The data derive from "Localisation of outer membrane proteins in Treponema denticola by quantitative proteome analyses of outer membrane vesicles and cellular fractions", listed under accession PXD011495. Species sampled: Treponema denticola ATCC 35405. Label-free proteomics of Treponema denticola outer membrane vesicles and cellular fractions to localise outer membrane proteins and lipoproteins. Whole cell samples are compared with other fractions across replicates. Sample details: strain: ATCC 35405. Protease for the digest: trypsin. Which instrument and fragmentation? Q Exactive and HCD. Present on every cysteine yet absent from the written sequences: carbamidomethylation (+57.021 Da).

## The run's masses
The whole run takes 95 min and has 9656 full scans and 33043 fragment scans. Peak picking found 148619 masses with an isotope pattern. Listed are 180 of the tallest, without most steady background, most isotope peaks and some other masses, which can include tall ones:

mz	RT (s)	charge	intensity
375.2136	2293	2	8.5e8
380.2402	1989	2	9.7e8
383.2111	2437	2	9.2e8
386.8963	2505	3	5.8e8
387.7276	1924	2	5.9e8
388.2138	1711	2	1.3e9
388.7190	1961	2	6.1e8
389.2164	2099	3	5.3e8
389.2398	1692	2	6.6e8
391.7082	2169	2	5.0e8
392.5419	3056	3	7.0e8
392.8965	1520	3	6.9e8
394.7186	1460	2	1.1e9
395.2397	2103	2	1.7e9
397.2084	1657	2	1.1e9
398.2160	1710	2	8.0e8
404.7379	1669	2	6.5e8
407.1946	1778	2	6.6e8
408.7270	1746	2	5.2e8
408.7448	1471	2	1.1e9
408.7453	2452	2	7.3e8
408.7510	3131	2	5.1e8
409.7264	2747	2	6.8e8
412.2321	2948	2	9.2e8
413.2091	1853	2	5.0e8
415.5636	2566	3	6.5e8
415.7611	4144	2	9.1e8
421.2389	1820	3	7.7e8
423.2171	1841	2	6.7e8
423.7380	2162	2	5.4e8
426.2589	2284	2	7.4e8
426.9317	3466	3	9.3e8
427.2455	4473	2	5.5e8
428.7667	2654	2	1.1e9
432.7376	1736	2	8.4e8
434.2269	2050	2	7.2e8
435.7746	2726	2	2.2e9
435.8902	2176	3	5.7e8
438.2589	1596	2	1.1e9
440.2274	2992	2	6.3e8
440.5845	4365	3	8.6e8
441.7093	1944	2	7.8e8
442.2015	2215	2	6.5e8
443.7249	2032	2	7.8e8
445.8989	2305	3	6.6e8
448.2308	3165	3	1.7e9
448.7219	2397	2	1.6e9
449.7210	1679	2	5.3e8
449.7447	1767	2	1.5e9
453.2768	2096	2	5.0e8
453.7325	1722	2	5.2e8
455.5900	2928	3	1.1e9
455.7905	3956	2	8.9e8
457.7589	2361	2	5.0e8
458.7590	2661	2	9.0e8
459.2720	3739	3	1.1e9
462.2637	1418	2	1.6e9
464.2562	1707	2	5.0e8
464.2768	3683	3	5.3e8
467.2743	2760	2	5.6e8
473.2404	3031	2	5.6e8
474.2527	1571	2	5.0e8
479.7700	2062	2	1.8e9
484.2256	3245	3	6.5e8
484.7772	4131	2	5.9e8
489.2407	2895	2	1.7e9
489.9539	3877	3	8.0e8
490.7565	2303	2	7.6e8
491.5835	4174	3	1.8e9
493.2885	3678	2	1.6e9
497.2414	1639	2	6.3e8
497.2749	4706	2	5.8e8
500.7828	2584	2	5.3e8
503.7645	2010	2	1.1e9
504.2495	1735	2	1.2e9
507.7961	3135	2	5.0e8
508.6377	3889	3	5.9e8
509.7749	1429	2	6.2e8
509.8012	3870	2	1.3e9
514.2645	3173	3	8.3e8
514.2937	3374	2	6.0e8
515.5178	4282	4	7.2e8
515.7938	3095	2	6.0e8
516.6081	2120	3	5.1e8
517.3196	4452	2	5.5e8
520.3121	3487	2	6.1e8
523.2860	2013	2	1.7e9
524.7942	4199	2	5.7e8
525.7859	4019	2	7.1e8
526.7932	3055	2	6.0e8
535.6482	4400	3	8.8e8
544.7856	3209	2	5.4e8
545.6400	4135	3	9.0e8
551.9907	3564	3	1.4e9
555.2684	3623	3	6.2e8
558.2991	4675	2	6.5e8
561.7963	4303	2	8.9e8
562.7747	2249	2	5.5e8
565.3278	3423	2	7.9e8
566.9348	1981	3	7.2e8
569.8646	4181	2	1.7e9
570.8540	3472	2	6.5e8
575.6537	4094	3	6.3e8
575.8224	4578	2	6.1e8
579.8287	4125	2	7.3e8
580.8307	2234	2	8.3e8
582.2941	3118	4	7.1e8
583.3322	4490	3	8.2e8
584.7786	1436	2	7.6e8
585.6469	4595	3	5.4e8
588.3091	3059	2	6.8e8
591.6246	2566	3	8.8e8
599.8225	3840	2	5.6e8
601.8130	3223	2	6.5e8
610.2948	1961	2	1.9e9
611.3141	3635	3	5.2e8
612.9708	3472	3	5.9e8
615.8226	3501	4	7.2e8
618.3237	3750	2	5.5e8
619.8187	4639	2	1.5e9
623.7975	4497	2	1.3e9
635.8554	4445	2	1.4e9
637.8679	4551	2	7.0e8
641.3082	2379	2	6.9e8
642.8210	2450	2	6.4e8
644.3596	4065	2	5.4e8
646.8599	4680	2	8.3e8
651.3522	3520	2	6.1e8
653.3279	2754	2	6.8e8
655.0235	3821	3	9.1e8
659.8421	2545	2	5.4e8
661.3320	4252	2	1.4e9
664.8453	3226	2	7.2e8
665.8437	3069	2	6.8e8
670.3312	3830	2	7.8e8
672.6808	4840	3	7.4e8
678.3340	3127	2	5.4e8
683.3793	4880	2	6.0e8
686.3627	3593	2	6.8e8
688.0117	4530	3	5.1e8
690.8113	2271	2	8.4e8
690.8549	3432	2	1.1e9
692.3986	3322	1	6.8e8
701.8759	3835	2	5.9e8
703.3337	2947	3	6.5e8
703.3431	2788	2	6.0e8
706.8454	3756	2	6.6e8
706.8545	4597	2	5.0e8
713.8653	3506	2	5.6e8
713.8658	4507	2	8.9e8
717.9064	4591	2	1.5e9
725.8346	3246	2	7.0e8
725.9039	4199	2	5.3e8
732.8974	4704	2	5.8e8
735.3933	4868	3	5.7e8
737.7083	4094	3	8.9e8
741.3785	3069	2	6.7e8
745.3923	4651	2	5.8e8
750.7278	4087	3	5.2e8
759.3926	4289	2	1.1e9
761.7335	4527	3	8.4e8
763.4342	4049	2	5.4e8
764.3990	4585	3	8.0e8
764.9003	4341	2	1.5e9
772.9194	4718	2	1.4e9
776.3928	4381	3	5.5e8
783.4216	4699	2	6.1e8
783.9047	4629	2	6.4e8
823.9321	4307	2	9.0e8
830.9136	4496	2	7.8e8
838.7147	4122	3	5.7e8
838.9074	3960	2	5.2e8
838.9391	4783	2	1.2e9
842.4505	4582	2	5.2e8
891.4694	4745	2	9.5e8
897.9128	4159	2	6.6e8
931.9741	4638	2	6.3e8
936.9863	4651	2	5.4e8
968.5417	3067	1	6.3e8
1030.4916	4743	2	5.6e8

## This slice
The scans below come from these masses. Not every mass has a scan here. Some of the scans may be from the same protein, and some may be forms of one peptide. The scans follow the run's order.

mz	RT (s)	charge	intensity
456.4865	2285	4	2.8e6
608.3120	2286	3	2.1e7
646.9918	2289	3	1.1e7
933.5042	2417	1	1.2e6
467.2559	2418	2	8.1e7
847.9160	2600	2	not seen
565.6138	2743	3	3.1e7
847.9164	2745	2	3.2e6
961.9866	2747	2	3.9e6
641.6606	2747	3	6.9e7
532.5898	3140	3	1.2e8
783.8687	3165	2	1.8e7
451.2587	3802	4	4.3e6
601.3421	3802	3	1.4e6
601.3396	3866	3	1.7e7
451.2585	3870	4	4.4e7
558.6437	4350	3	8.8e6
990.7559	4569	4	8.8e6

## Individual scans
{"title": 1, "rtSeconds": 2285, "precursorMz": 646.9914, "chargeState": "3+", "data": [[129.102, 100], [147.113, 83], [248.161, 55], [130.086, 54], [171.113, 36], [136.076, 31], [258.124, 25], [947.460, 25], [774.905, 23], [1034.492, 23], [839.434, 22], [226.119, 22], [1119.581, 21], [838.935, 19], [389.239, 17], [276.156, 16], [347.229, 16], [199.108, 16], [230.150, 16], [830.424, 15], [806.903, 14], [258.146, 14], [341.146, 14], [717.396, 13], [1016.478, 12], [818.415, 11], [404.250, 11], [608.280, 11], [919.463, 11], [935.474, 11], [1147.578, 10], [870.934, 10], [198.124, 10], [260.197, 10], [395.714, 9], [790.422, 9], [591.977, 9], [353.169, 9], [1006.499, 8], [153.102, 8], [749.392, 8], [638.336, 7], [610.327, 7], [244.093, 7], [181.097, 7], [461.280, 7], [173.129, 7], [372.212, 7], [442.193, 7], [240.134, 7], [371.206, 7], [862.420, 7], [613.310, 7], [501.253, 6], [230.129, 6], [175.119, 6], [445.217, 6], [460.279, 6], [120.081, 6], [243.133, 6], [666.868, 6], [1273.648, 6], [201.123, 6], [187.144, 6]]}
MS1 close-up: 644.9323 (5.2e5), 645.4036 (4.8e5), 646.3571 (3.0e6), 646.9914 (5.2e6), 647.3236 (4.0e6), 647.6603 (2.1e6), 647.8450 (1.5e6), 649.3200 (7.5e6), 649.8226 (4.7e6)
Ranking:
#1 TPQDTIQRPTSM[Oxidation]YGVTK - secure
Peak annotations:
mz,ion
129.102,y1-H2O
130.086,y1-NH3
136.076,Y immonium
147.113,y1
171.113,a2
181.097,b2-H2O
199.108,b2
230.150,y2-H2O
240.134,internal-GVT-H2O
248.161,y2
258.146,internal-GVT
341.146,internal-PQD
347.229,y3
404.250,y4
442.193,b4
613.310,b11²⁺
717.396,y13-CH4SO²⁺
749.392,y13²⁺
774.905,y14-CH4SO²⁺
806.903,y14²⁺
838.935,y15-CH4SO²⁺
839.434,y15-CH4SO²⁺ iso1
862.420,y15-NH3²⁺
870.934,y15²⁺
919.463,y16²⁺

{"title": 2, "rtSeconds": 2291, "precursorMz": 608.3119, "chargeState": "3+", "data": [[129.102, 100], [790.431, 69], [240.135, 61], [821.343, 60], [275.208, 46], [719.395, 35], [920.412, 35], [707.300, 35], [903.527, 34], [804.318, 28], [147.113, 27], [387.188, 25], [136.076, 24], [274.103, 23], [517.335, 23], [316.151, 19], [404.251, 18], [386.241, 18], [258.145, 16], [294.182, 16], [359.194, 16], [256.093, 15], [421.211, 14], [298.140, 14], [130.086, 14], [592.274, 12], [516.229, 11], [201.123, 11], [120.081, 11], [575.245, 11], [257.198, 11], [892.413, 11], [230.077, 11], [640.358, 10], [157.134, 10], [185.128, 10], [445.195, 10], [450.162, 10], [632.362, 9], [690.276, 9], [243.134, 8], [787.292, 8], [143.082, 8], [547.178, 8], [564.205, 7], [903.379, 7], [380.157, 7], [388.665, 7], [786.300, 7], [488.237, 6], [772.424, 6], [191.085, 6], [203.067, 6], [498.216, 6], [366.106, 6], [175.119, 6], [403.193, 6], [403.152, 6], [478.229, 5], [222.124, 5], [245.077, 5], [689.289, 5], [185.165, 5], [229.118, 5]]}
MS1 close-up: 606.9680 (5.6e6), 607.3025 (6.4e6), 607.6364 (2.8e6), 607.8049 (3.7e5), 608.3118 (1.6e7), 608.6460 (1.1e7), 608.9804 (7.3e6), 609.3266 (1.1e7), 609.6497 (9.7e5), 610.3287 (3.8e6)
Ranking:
#1 KEYGNDNVIASDIEKK - secure
Peak annotations:
mz,ion
129.102,y1-H2O
130.086,y1-NH3
136.076,Y immonium
147.113,y1
157.134,internal-IA-CO
185.128,internal-IA
201.123,internal-DI-CO
203.067,internal-SD
229.118,internal-DI
230.077,internal-ND
240.135,b2-H2O
243.134,internal-IE
256.093,internal-ASD-H2O
257.198,y2-H2O
258.145,b2
274.103,internal-ASD
275.208,y2
298.140,internal-SDI-H2O
316.151,internal-SDI
386.241,y3-H2O
387.188,internal-IASD
404.251,y3
421.211,b3
445.195,internal-SDIE
450.162,internal-YGND
478.229,b4
517.335,y4
575.245,b5-NH3
592.274,b5
632.362,y5
689.289,b6-H2O
690.276,b6-NH3
707.300,b6
719.395,y6
772.424,y7-H2O
790.431,y7
804.318,b7-NH3
821.343,b7
892.413,a8
903.379,b8-NH3
920.412,b8

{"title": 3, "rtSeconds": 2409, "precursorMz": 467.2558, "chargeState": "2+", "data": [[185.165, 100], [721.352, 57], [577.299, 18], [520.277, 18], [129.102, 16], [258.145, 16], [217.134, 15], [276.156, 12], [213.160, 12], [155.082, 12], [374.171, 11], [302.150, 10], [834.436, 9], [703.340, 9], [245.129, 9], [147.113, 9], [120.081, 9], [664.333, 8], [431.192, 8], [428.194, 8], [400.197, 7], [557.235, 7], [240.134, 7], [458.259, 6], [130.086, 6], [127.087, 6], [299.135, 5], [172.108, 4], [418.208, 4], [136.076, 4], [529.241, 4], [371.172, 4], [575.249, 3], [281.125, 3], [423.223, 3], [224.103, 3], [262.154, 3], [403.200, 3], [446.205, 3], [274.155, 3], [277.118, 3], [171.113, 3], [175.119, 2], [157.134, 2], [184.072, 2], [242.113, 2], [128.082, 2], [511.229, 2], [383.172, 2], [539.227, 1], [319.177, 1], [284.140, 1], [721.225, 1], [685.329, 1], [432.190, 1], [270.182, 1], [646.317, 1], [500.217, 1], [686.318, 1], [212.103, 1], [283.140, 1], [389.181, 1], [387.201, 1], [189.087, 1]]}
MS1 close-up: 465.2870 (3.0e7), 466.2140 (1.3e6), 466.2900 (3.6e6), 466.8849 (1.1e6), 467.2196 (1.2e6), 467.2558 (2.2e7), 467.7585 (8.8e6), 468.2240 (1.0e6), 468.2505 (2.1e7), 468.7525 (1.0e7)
Ranking:
#1 VIGSGPFEK - secure
Peak annotations:
mz,ion
120.081,F immonium
127.087,internal-GP-CO
129.102,y1-H2O
130.086,y1-NH3
147.113,y1
155.082,internal-GP
171.113,internal-IG
185.165,a2
213.160,b2
217.134,internal-PF-CO
224.103,internal-SGP-H2O
242.113,internal-SGP
245.129,internal-PF
258.145,y2-H2O
270.182,b3
276.156,y2
277.118,internal-FE
299.135,internal-GSGP
302.150,internal-GPF
374.171,internal-PFE
389.181,internal-SGPF
423.223,y3
431.192,internal-GPFE
520.277,y4
577.299,y5
646.317,y6-H2O
664.333,y6
703.340,y7-H2O
721.352,y7
834.436,y8

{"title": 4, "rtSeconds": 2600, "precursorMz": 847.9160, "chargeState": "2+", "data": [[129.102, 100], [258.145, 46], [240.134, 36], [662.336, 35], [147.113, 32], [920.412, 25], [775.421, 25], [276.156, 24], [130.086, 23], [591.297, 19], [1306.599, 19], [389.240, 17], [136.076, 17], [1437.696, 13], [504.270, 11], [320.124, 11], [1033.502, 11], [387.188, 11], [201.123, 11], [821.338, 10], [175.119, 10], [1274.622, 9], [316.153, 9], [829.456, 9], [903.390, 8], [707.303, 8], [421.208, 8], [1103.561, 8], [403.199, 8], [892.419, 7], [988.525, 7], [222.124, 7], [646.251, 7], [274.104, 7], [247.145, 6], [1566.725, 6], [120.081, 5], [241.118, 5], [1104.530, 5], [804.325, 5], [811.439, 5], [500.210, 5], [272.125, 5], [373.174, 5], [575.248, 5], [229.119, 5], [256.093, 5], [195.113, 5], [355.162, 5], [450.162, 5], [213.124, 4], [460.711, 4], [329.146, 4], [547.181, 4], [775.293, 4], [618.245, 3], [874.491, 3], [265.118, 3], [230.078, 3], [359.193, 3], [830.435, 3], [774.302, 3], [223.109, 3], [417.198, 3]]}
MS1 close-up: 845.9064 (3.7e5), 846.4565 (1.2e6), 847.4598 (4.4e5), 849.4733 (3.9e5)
Against scan 2, the neutral mass is about 128.10 Da lighter. The peaks in common include scan 2's b2, b3, b6, b7, b8 and y1. Moved by the same mass: that scan's y3 to 276.156 (y2 here), y4 to 389.240 (y3 here), y5 to 504.270 (y4 here), y6 to 591.297 (y5 here), y7 to 662.336 (y6 here).
Ranking:
#1 KEYGNDNVIASDIEK - secure
Peak annotations:
mz,ion
129.102,y1-H2O
130.086,y1-NH3
136.076,Y immonium
147.113,y1
201.123,internal-DI-CO
229.119,internal-DI
230.078,internal-ND
240.134,b2-H2O
241.118,b2-NH3
256.093,internal-ASD-H2O
258.145,b2
274.104,internal-ASD
276.156,y2
316.153,internal-SDI
329.146,internal-DNV
387.188,internal-IASD
389.240,y3
403.199,b3-H2O
421.208,b3
450.162,internal-YGND
460.711,b8²⁺
504.270,y4
575.248,b5-NH3
591.297,y5
662.336,y6
707.303,b6
775.421,y7
804.325,b7-NH3
821.338,b7
874.491,y8
892.419,a8
903.390,b8-NH3
920.412,b8
988.525,y9
1033.502,b9
1103.561,y10
1104.530,b10
1274.622,y12
1306.599,b12
1437.696,y13
1566.725,y14

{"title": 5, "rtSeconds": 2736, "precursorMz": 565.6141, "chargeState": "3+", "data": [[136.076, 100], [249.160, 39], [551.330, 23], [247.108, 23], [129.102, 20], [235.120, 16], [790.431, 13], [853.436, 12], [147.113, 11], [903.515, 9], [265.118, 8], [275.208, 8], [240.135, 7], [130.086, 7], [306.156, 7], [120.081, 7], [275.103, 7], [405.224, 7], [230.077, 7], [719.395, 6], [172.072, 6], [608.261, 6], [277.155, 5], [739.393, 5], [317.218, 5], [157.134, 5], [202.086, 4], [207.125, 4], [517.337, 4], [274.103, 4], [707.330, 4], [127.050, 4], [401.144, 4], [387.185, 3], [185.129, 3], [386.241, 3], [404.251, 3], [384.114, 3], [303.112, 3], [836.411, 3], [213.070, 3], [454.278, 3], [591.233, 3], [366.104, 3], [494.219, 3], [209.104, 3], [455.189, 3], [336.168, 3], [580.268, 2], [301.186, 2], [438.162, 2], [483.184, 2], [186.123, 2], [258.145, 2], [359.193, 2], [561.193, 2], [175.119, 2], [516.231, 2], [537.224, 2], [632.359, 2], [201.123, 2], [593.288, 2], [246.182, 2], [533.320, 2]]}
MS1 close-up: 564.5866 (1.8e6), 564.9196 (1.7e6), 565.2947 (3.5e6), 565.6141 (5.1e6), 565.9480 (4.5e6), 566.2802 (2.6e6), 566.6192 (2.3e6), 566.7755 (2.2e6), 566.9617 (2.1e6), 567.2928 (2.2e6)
Compared with scan 2, this peptide measures about 128.09 Da lighter. Recurring here: that scan's y1, y2, y3, y4, y5, y6 and y7.
Ranking:
#1 EYGNDNVIASDIEKK - secure
Peak annotations:
mz,ion
129.102,y1-H2O
130.086,y1-NH3
136.076,Y immonium
147.113,y1
265.118,a2
274.103,internal-ASD
275.103,b2-H2O
275.208,y2
386.241,y3-H2O
387.185,internal-IASD
401.144,internal-GNDN
404.251,y3
517.337,y4
561.193,b5-H2O
632.359,y5
719.395,y6
790.431,y7
903.515,y8

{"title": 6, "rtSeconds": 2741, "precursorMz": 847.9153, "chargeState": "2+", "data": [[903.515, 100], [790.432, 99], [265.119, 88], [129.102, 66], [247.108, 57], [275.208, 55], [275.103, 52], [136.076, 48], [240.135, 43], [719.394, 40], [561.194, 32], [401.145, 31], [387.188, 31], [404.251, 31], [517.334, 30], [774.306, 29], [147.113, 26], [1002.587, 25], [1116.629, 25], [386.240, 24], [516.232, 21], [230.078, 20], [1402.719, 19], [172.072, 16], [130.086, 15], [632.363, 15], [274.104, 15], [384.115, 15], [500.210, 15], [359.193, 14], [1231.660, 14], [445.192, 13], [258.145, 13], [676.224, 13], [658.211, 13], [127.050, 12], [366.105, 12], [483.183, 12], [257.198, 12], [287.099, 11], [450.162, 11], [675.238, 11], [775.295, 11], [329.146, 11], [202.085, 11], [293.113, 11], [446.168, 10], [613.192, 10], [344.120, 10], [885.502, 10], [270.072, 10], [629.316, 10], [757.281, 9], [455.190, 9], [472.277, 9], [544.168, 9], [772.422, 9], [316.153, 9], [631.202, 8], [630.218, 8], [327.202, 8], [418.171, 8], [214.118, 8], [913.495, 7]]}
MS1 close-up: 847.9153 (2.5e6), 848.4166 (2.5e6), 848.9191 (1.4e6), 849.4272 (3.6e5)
The same neutral mass as scan 5, in a different charge state and at about the same time. Shared peaks include scan 5's y1, y2, y3, y4, y5, y6, y7 and y8.
Ranking:
#1 EYGNDNVIASDIEKK - secure
Peak annotations:
mz,ion
129.102,y1-H2O
130.086,y1-NH3
136.076,Y immonium
147.113,y1
172.072,internal-GN
214.118,internal-NV
230.078,internal-ND
240.135,internal-EK-H2O
257.198,y2-H2O
258.145,internal-EK
265.119,a2
274.104,internal-ASD
275.103,b2-H2O
275.208,y2
287.099,internal-GND
293.113,b2
316.153,internal-SDI
327.202,internal-NVI
329.146,internal-DNV
344.120,internal-NDN
386.240,y3-H2O
387.188,internal-IASD
401.145,internal-GNDN
404.251,y3
445.192,internal-SDIE
446.168,b4-H2O
450.162,internal-YGND
517.334,y4
561.194,b5-H2O
632.363,y5
675.238,b6-H2O
676.224,b6-NH3
719.394,y6
772.422,y7-H2O
774.306,b7-H2O
775.295,b7-NH3
790.432,y7
885.502,y8-H2O
903.515,y8
1002.587,y9
1116.629,y10
1231.660,y11
1402.719,y13

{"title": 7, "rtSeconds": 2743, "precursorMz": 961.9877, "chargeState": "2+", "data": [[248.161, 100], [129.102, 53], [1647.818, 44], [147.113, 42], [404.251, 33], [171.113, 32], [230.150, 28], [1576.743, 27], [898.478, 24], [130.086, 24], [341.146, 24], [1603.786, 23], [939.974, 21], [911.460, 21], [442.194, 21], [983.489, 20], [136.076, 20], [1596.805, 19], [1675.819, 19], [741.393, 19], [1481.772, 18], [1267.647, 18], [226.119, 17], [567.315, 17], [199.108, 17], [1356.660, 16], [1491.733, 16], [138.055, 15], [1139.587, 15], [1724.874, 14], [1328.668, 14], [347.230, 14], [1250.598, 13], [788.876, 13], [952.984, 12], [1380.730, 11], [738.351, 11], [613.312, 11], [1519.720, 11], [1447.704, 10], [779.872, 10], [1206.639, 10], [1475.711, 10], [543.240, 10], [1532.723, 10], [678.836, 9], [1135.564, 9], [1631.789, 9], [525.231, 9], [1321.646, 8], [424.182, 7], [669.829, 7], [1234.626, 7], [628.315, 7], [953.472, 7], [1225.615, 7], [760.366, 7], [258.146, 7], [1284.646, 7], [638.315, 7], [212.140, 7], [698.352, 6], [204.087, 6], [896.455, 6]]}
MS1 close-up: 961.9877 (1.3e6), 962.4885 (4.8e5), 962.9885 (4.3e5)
Compared with scan 1, the neutral mass is about 15.99 Da lighter. The peaks in common include scan 1's b2, b4, b11²⁺, y1, y2, y3 and y4. Shifted by that mass, divided by the ion's charge: scan 1's y13²⁺ to 741.393, y16²⁺ to 911.460.
Ranking:
#1 TPQDTIQRPTSMYGVTK - secure
Peak annotations:
mz,ion
129.102,y1-H2O
130.086,y1-NH3
136.076,Y immonium
147.113,y1
171.113,a2
199.108,b2
226.119,internal-PQ
230.150,y2-H2O
248.161,y2
258.146,internal-GVT
341.146,internal-PQD
347.230,y3
404.251,y4
424.182,b4-H2O
442.194,b4
525.231,b5-H2O
543.240,b5
567.315,y5
613.312,b11²⁺
638.315,b6-H2O
669.829,b12-H2O²⁺
678.836,b12²⁺
698.352,y6
741.393,y13²⁺
760.366,b13²⁺
779.872,b14-H2O²⁺
788.876,b14²⁺
911.460,y16²⁺
952.984,prec-H2O²⁺
953.472,prec-NH3²⁺
983.489,y9
1139.587,y10
1225.615,b11
1267.647,y11
1328.668,a12
1356.660,b12
1380.730,y12
1481.772,y13
1491.733,a13
1519.720,b13
1576.743,b14
1596.805,y14
1647.818,a15
1675.819,b15
1724.874,y15

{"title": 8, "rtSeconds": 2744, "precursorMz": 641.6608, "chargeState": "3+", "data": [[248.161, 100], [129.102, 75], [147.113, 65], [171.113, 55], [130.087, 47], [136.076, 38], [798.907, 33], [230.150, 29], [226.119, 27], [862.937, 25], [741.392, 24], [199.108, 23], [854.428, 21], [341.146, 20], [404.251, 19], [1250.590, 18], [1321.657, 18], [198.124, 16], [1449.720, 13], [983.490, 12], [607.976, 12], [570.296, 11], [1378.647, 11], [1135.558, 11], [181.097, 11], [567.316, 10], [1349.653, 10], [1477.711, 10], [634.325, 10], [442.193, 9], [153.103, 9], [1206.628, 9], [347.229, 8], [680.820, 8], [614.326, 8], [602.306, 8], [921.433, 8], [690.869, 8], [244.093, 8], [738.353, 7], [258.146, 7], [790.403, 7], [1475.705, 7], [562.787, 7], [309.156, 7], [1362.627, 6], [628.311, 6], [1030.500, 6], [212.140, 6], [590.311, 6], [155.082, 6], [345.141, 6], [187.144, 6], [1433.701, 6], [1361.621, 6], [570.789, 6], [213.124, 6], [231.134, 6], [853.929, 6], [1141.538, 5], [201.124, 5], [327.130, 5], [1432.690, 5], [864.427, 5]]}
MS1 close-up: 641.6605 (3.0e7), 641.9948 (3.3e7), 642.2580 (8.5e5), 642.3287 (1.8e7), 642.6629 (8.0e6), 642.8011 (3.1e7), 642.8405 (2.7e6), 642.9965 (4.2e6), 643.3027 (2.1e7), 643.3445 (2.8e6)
Same neutral mass as scan 7, at another charge and at about the same time. The peaks in common include scan 7's b4, y1, y2, y3, y4, y5, y9 and y13²⁺.
Ranking:
#1 TPQDTIQRPTSMYGVTK - secure
Peak annotations:
mz,ion
129.102,y1-H2O
130.087,y1-NH3
136.076,Y immonium
147.113,y1
171.113,a2
181.097,b2-H2O
198.124,internal-PQ-CO
199.108,b2
201.124,internal-VT
226.119,internal-PQ
230.150,y2-H2O
231.134,y2-NH3
244.093,internal-QD
248.161,y2
258.146,internal-GVT
309.156,b3-H2O
327.130,internal-QDT-H2O
341.146,internal-PQD
345.141,internal-QDT
347.229,y3
404.251,y4
442.193,b4
567.316,y5
570.296,y10²⁺
607.976,y16³⁺
634.325,y11²⁺
690.869,y12²⁺
741.392,y13²⁺
798.907,y14²⁺
853.929,y15-H2O²⁺
854.428,y15-NH3²⁺
862.937,y15²⁺
983.490,y9

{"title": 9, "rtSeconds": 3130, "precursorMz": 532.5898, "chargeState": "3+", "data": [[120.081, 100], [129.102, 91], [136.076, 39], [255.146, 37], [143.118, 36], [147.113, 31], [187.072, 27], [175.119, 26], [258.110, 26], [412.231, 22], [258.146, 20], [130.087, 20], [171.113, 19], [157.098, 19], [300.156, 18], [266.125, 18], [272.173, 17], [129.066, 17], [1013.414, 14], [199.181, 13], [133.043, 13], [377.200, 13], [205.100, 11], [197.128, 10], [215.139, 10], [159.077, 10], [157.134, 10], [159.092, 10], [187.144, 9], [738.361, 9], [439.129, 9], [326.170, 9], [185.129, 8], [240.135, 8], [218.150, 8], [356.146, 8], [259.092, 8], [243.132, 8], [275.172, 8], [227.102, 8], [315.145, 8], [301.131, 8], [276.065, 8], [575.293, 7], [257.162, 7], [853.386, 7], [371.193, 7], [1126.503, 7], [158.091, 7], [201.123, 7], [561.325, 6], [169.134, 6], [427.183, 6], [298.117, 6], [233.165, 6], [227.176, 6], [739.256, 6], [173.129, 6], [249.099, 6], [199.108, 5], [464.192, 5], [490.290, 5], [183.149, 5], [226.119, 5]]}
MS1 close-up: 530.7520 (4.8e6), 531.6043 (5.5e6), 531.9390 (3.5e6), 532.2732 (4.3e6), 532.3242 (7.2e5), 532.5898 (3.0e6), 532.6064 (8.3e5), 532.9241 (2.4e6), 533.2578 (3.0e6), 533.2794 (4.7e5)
Ranking:
#1 VAGELLCDYYHQK - secure
Peak annotations:
mz,ion
129.102,y1-H2O
130.087,y1-NH3
133.043,C(cam) immonium
136.076,Y immonium
143.118,a2
147.113,y1
171.113,b2
257.162,y2-H2O
258.110,internal-AGE
258.146,y2-NH3
275.172,y2
300.156,internal-GEL
371.193,internal-AGEL
412.231,y3
439.129,internal-CDY
464.192,internal-YYH
575.293,y4
738.361,y5
853.386,y6
1013.414,y7
1126.503,y8

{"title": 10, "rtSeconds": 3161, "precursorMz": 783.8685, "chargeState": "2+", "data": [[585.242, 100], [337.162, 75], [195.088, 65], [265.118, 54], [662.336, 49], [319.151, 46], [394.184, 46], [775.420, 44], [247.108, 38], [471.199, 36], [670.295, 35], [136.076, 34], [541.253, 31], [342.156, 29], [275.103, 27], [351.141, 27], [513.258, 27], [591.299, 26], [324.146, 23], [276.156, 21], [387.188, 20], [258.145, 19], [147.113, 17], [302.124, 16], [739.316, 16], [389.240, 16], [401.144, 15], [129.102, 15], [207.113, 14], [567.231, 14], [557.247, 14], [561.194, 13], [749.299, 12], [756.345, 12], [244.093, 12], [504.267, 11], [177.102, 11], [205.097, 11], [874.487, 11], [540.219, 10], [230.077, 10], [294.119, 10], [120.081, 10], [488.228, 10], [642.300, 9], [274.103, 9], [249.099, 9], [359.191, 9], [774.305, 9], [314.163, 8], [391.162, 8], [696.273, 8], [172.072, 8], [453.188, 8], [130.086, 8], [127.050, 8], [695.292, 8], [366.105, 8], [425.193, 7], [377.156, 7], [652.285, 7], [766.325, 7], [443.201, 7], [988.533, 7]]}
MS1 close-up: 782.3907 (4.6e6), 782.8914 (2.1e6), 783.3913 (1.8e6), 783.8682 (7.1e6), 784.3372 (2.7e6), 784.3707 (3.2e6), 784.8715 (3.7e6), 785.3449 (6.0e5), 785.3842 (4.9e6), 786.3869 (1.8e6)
Against scan 6, this peptide measures about 128.09 Da lighter. The peaks in common include scan 6's y1. Moved by the same mass: that scan's y3 to 276.156 (y2 here), y4 to 389.240 (y3 here), y5 to 504.267 (y4 here), y6 to 591.299 (y5 here), y7 to 662.336 (y6 here).
Ranking:
#1 EYGNDNVIASDIEK - secure
Peak annotations:
mz,ion
129.102,y1-H2O
130.086,y1-NH3
136.076,Y immonium
147.113,y1
258.145,y2-H2O
265.118,a2
274.103,internal-ASD
275.103,b2-H2O
276.156,y2
387.188,internal-IASD
389.240,y3
401.144,internal-GNDN
504.267,y4
561.194,b5-H2O
591.299,y5
662.336,y6
774.305,b7-H2O
775.420,y7
874.487,y8
988.533,y9

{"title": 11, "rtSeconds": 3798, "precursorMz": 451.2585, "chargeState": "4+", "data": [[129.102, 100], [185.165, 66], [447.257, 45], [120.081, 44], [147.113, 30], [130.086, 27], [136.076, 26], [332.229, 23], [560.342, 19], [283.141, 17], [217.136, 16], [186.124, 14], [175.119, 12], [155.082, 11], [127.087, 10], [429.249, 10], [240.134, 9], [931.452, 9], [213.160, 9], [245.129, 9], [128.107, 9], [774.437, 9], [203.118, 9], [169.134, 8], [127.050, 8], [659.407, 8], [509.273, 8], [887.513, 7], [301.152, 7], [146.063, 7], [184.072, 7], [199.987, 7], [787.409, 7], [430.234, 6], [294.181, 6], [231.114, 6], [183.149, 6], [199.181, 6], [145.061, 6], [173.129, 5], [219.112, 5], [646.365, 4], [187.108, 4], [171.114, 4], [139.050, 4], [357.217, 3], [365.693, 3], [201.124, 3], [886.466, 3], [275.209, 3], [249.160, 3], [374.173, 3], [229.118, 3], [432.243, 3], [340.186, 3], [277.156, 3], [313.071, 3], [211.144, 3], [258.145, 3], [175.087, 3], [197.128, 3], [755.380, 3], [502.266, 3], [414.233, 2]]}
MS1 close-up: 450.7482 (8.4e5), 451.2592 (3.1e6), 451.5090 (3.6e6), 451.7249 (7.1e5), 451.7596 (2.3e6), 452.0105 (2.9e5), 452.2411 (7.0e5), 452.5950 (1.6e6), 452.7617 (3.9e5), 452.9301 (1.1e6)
Ranking:
#1 VIGSGPFEKLDVLDGKK - secure
Peak annotations:
mz,ion
120.081,F immonium
127.050,internal-GS-H2O
127.087,internal-GP-CO
129.102,y1-H2O
130.086,y1-NH3
145.061,internal-GS
147.113,y1
155.082,internal-GP
171.114,internal-IG
185.165,a2
186.124,internal-GK
201.124,internal-LD-CO
213.160,b2
217.136,internal-PF-CO
229.118,internal-LD
240.134,internal-EK-H2O
245.129,internal-PF
258.145,internal-EK
275.209,y2
301.152,internal-DGK
332.229,y3
357.217,b4
374.173,internal-PFE
414.233,b5
429.249,y4-H2O
430.234,y4-NH3
447.257,y4
502.266,internal-PFEK
560.342,y5
646.365,y11²⁺
659.407,y6
774.437,y7
787.409,b8
887.513,y8

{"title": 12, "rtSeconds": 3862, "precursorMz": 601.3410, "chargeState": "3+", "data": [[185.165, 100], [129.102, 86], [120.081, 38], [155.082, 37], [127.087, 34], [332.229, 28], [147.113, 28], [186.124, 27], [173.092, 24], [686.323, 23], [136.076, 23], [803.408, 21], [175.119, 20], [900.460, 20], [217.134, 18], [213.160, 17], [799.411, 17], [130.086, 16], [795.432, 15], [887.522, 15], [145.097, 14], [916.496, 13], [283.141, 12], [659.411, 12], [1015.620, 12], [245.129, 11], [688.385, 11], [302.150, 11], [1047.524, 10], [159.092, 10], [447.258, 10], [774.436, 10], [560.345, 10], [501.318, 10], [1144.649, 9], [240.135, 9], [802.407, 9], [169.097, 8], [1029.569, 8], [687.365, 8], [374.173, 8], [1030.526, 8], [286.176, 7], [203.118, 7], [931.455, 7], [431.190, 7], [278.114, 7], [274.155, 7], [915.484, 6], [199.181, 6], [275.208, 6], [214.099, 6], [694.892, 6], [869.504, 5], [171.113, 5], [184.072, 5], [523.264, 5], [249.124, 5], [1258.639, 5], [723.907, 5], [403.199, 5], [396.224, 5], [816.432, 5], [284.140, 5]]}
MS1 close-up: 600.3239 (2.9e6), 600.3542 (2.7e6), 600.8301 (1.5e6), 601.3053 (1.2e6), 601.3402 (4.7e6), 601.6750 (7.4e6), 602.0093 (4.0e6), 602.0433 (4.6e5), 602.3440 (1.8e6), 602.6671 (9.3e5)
The same neutral mass as scan 11, in a different charge state. Shared peaks include scan 11's y1, y2, y3, y4, y5, y6, y7 and y8.
Ranking:
#1 VIGSGPFEKLDVLDGKK - secure
Peak annotations:
mz,ion
120.081,F immonium
129.102,y1-H2O
130.086,y1-NH3
147.113,y1
185.165,a2
213.160,b2
275.208,y2
332.229,y3
374.173,internal-PFE
396.224,b5-H2O
431.190,internal-GPFE
447.258,y4
560.345,y5
659.411,y6
694.892,y12²⁺
774.436,y7
795.432,y15²⁺
869.504,y8-H2O
887.522,y8
1015.620,y9
1144.649,y10
Probable co-eluting peptide: GPFTLYNYAR (2+, m/z 601.31): b2 155.082, y1 175.119, b3 302.150, b4 403.199, y4 523.264, y5 686.323, y6 799.411, y7 900.460, y8 1047.524

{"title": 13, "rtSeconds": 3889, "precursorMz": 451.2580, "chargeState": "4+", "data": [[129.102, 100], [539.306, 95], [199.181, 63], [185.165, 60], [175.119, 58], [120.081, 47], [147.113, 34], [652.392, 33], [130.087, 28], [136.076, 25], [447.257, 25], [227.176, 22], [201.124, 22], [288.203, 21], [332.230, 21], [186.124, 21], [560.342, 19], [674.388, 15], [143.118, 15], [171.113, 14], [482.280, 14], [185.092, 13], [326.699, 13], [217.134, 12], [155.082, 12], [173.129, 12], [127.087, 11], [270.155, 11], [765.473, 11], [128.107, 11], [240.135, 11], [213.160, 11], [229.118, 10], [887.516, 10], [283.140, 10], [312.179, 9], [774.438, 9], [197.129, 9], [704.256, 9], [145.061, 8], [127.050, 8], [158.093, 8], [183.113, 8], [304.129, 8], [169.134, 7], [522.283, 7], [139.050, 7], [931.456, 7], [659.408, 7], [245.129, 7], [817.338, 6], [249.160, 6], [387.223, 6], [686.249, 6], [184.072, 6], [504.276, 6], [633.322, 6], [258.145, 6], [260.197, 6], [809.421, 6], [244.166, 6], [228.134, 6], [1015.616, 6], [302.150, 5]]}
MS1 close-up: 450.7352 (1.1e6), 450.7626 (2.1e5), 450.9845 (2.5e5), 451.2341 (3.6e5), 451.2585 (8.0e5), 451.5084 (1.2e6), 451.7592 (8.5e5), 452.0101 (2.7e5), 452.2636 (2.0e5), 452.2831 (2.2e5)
The same neutral mass as scan 12, at another charge and at about the same time. Recurring here: scan 12's y1, y3, y4, y5, y6, y7, y8 and y9.
Ranking:
#1 VIGSGPFEKLDVLDGKK - secure
Peak annotations:
mz,ion
120.081,F immonium
129.102,y1-H2O
130.087,y1-NH3
147.113,y1
185.165,a2
213.160,b2
240.135,internal-IGS-H2O
258.145,internal-IGS
302.150,internal-GPF
332.230,y3
447.257,y4
560.342,y5
659.408,y6
774.438,y7
887.516,y8
1015.616,y9

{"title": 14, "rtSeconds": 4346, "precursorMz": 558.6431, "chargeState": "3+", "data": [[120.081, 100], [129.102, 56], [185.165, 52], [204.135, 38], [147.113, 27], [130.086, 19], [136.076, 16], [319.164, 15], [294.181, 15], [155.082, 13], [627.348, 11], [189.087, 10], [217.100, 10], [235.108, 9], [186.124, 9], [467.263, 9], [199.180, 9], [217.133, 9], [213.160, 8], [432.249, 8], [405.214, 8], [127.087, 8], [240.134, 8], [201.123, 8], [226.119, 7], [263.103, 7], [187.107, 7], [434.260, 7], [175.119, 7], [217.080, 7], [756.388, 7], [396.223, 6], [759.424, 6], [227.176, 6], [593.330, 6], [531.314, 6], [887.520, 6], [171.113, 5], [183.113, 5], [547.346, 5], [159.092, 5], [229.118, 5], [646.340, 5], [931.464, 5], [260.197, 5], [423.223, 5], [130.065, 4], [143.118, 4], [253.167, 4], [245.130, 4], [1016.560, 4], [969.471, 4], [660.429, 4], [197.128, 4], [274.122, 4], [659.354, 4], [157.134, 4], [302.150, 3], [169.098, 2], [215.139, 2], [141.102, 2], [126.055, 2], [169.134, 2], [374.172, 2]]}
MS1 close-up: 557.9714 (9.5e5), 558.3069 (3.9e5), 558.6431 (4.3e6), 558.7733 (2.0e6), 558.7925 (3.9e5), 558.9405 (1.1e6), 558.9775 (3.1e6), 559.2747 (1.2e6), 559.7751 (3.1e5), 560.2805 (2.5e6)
Relative to scan 12, the neutral mass is about 128.09 Da lighter. Shared peaks include scan 12's b2 and y1. Shifted by that mass: scan 12's y3 to 204.135 (y2 here), y4 to 319.164 (y3 here), y5 to 432.249 (y4 here), y6 to 531.314 (y5 here), y7 to 646.340 (y6 here).
Ranking:
#1 VIGSGPFEKLDVLDGK - secure
Peak annotations:
mz,ion
120.081,F immonium
127.087,internal-GP-CO
129.102,y1-H2O
130.086,y1-NH3
143.118,internal-IG-CO
147.113,y1
155.082,internal-GP
171.113,internal-IG
185.165,a2
186.124,y2-H2O
187.107,y2-NH3
201.123,internal-LD-CO
204.135,y2
213.160,b2
217.133,internal-PF-CO
229.118,internal-LD
245.130,internal-PF
302.150,internal-GPF
319.164,y3
374.172,internal-PFE
396.223,b5-H2O
405.214,internal-FEK
432.249,y4
531.314,y5
646.340,y6
659.354,y12²⁺
759.424,y7
887.520,y8
1016.560,y9

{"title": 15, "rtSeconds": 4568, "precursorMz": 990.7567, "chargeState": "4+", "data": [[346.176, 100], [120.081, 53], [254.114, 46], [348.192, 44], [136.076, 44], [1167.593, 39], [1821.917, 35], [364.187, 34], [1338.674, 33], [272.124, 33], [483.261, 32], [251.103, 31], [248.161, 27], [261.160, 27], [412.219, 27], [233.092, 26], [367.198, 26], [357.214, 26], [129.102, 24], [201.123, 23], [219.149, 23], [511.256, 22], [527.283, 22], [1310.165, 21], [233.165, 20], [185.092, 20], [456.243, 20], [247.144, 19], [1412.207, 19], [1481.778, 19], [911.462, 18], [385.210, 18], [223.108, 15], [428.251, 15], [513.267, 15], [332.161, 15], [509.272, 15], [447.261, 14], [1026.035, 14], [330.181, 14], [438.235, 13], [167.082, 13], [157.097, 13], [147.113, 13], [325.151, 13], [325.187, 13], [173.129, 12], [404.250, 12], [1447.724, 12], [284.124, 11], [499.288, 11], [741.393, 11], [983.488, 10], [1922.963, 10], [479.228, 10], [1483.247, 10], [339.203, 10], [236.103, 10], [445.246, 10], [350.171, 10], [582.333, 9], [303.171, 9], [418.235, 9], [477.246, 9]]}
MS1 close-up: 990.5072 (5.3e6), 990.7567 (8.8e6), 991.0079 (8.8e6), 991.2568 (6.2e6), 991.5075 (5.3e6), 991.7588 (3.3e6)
Ranking:
#1 YSLFVPSSIAAFGPSTPADKTPQDTIQRPTSMYGVTK with an M+1 precursor - probable
Peak annotations:
mz,ion
120.081,F immonium
129.102,y1-H2O
136.076,Y immonium
147.113,y1
157.097,internal-GV
167.082,internal-PS-H2O
173.129,internal-SL-CO
185.092,internal-PS
201.123,internal-SL
219.149,internal-FV-CO
223.108,a2
233.092,b2-H2O
233.165,internal-LF-CO
247.144,internal-FV
248.161,y2
251.103,b2
254.114,internal-PSS-H2O
261.160,internal-LF
272.124,internal-PSS
284.124,internal-PAD
330.181,internal-SLF-H2O
346.176,b3-H2O
348.192,internal-SLF
364.187,b3
385.210,internal-PSSI
404.250,y4
412.219,internal-PADK
447.261,internal-SLFV
456.243,internal-PSSIA
483.261,a4
511.256,b4
513.267,internal-PADKT
527.283,internal-PSSIAA
741.393,y13²⁺
911.462,y16²⁺
983.488,y9
1026.035,y18²⁺
1167.593,y21²⁺
1310.165,y24²⁺
1338.674,y25²⁺
1412.207,y26²⁺
1447.724,y27²⁺
1481.778,y13
1483.247,y28²⁺
1821.917,y16
1922.963,y17

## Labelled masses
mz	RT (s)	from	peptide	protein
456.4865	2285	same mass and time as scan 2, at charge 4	KEYGNDNVIASDIEKK	NAD-dependent epimerase/dehydratase domain-containing protein (Q73JL7)
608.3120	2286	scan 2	KEYGNDNVIASDIEKK	NAD-dependent epimerase/dehydratase domain-containing protein (Q73JL7)
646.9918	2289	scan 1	TPQDTIQRPTSM[Oxidation]YGVTK	NAD-dependent epimerase/dehydratase domain-containing protein (Q73JL7)
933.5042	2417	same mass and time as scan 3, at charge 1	VIGSGPFEK	NAD-dependent epimerase/dehydratase domain-containing protein (Q73JL7)
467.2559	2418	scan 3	VIGSGPFEK	NAD-dependent epimerase/dehydratase domain-containing protein (Q73JL7)
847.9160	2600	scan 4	KEYGNDNVIASDIEK	NAD-dependent epimerase/dehydratase domain-containing protein (Q73JL7)
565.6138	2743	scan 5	EYGNDNVIASDIEKK	NAD-dependent epimerase/dehydratase domain-containing protein (Q73JL7)
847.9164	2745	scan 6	EYGNDNVIASDIEKK	NAD-dependent epimerase/dehydratase domain-containing protein (Q73JL7)
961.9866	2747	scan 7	TPQDTIQRPTSMYGVTK	NAD-dependent epimerase/dehydratase domain-containing protein (Q73JL7)
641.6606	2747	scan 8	TPQDTIQRPTSMYGVTK	NAD-dependent epimerase/dehydratase domain-containing protein (Q73JL7)
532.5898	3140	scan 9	VAGELLCDYYHQK	NAD-dependent epimerase/dehydratase domain-containing protein (Q73JL7)
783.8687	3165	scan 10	EYGNDNVIASDIEK	NAD-dependent epimerase/dehydratase domain-containing protein (Q73JL7)
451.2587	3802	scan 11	VIGSGPFEKLDVLDGKK	NAD-dependent epimerase/dehydratase domain-containing protein (Q73JL7)
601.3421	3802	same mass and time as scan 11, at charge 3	VIGSGPFEKLDVLDGKK	NAD-dependent epimerase/dehydratase domain-containing protein (Q73JL7)
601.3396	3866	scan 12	VIGSGPFEKLDVLDGKK	NAD-dependent epimerase/dehydratase domain-containing protein (Q73JL7)
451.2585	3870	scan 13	VIGSGPFEKLDVLDGKK	NAD-dependent epimerase/dehydratase domain-containing protein (Q73JL7)
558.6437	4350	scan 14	VIGSGPFEKLDVLDGK	NAD-dependent epimerase/dehydratase domain-containing protein (Q73JL7)
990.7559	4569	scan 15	YSLFVPSSIAAFGPSTPADKTPQDTIQRPTSMYGVTK with an M+1 precursor	NAD-dependent epimerase/dehydratase domain-containing protein (Q73JL7)

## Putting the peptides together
- Scans 1, 2, 3, 4, 5, 6, 7, 8, 9, 10, 11, 12, 13, 14 and 15: 10 peptides of NAD-dependent epimerase/dehydratase domain-containing protein (TDE_2401, Q73JL7). These scans cover residues 25-40, 45-61 and 112-161 of its 378 residues.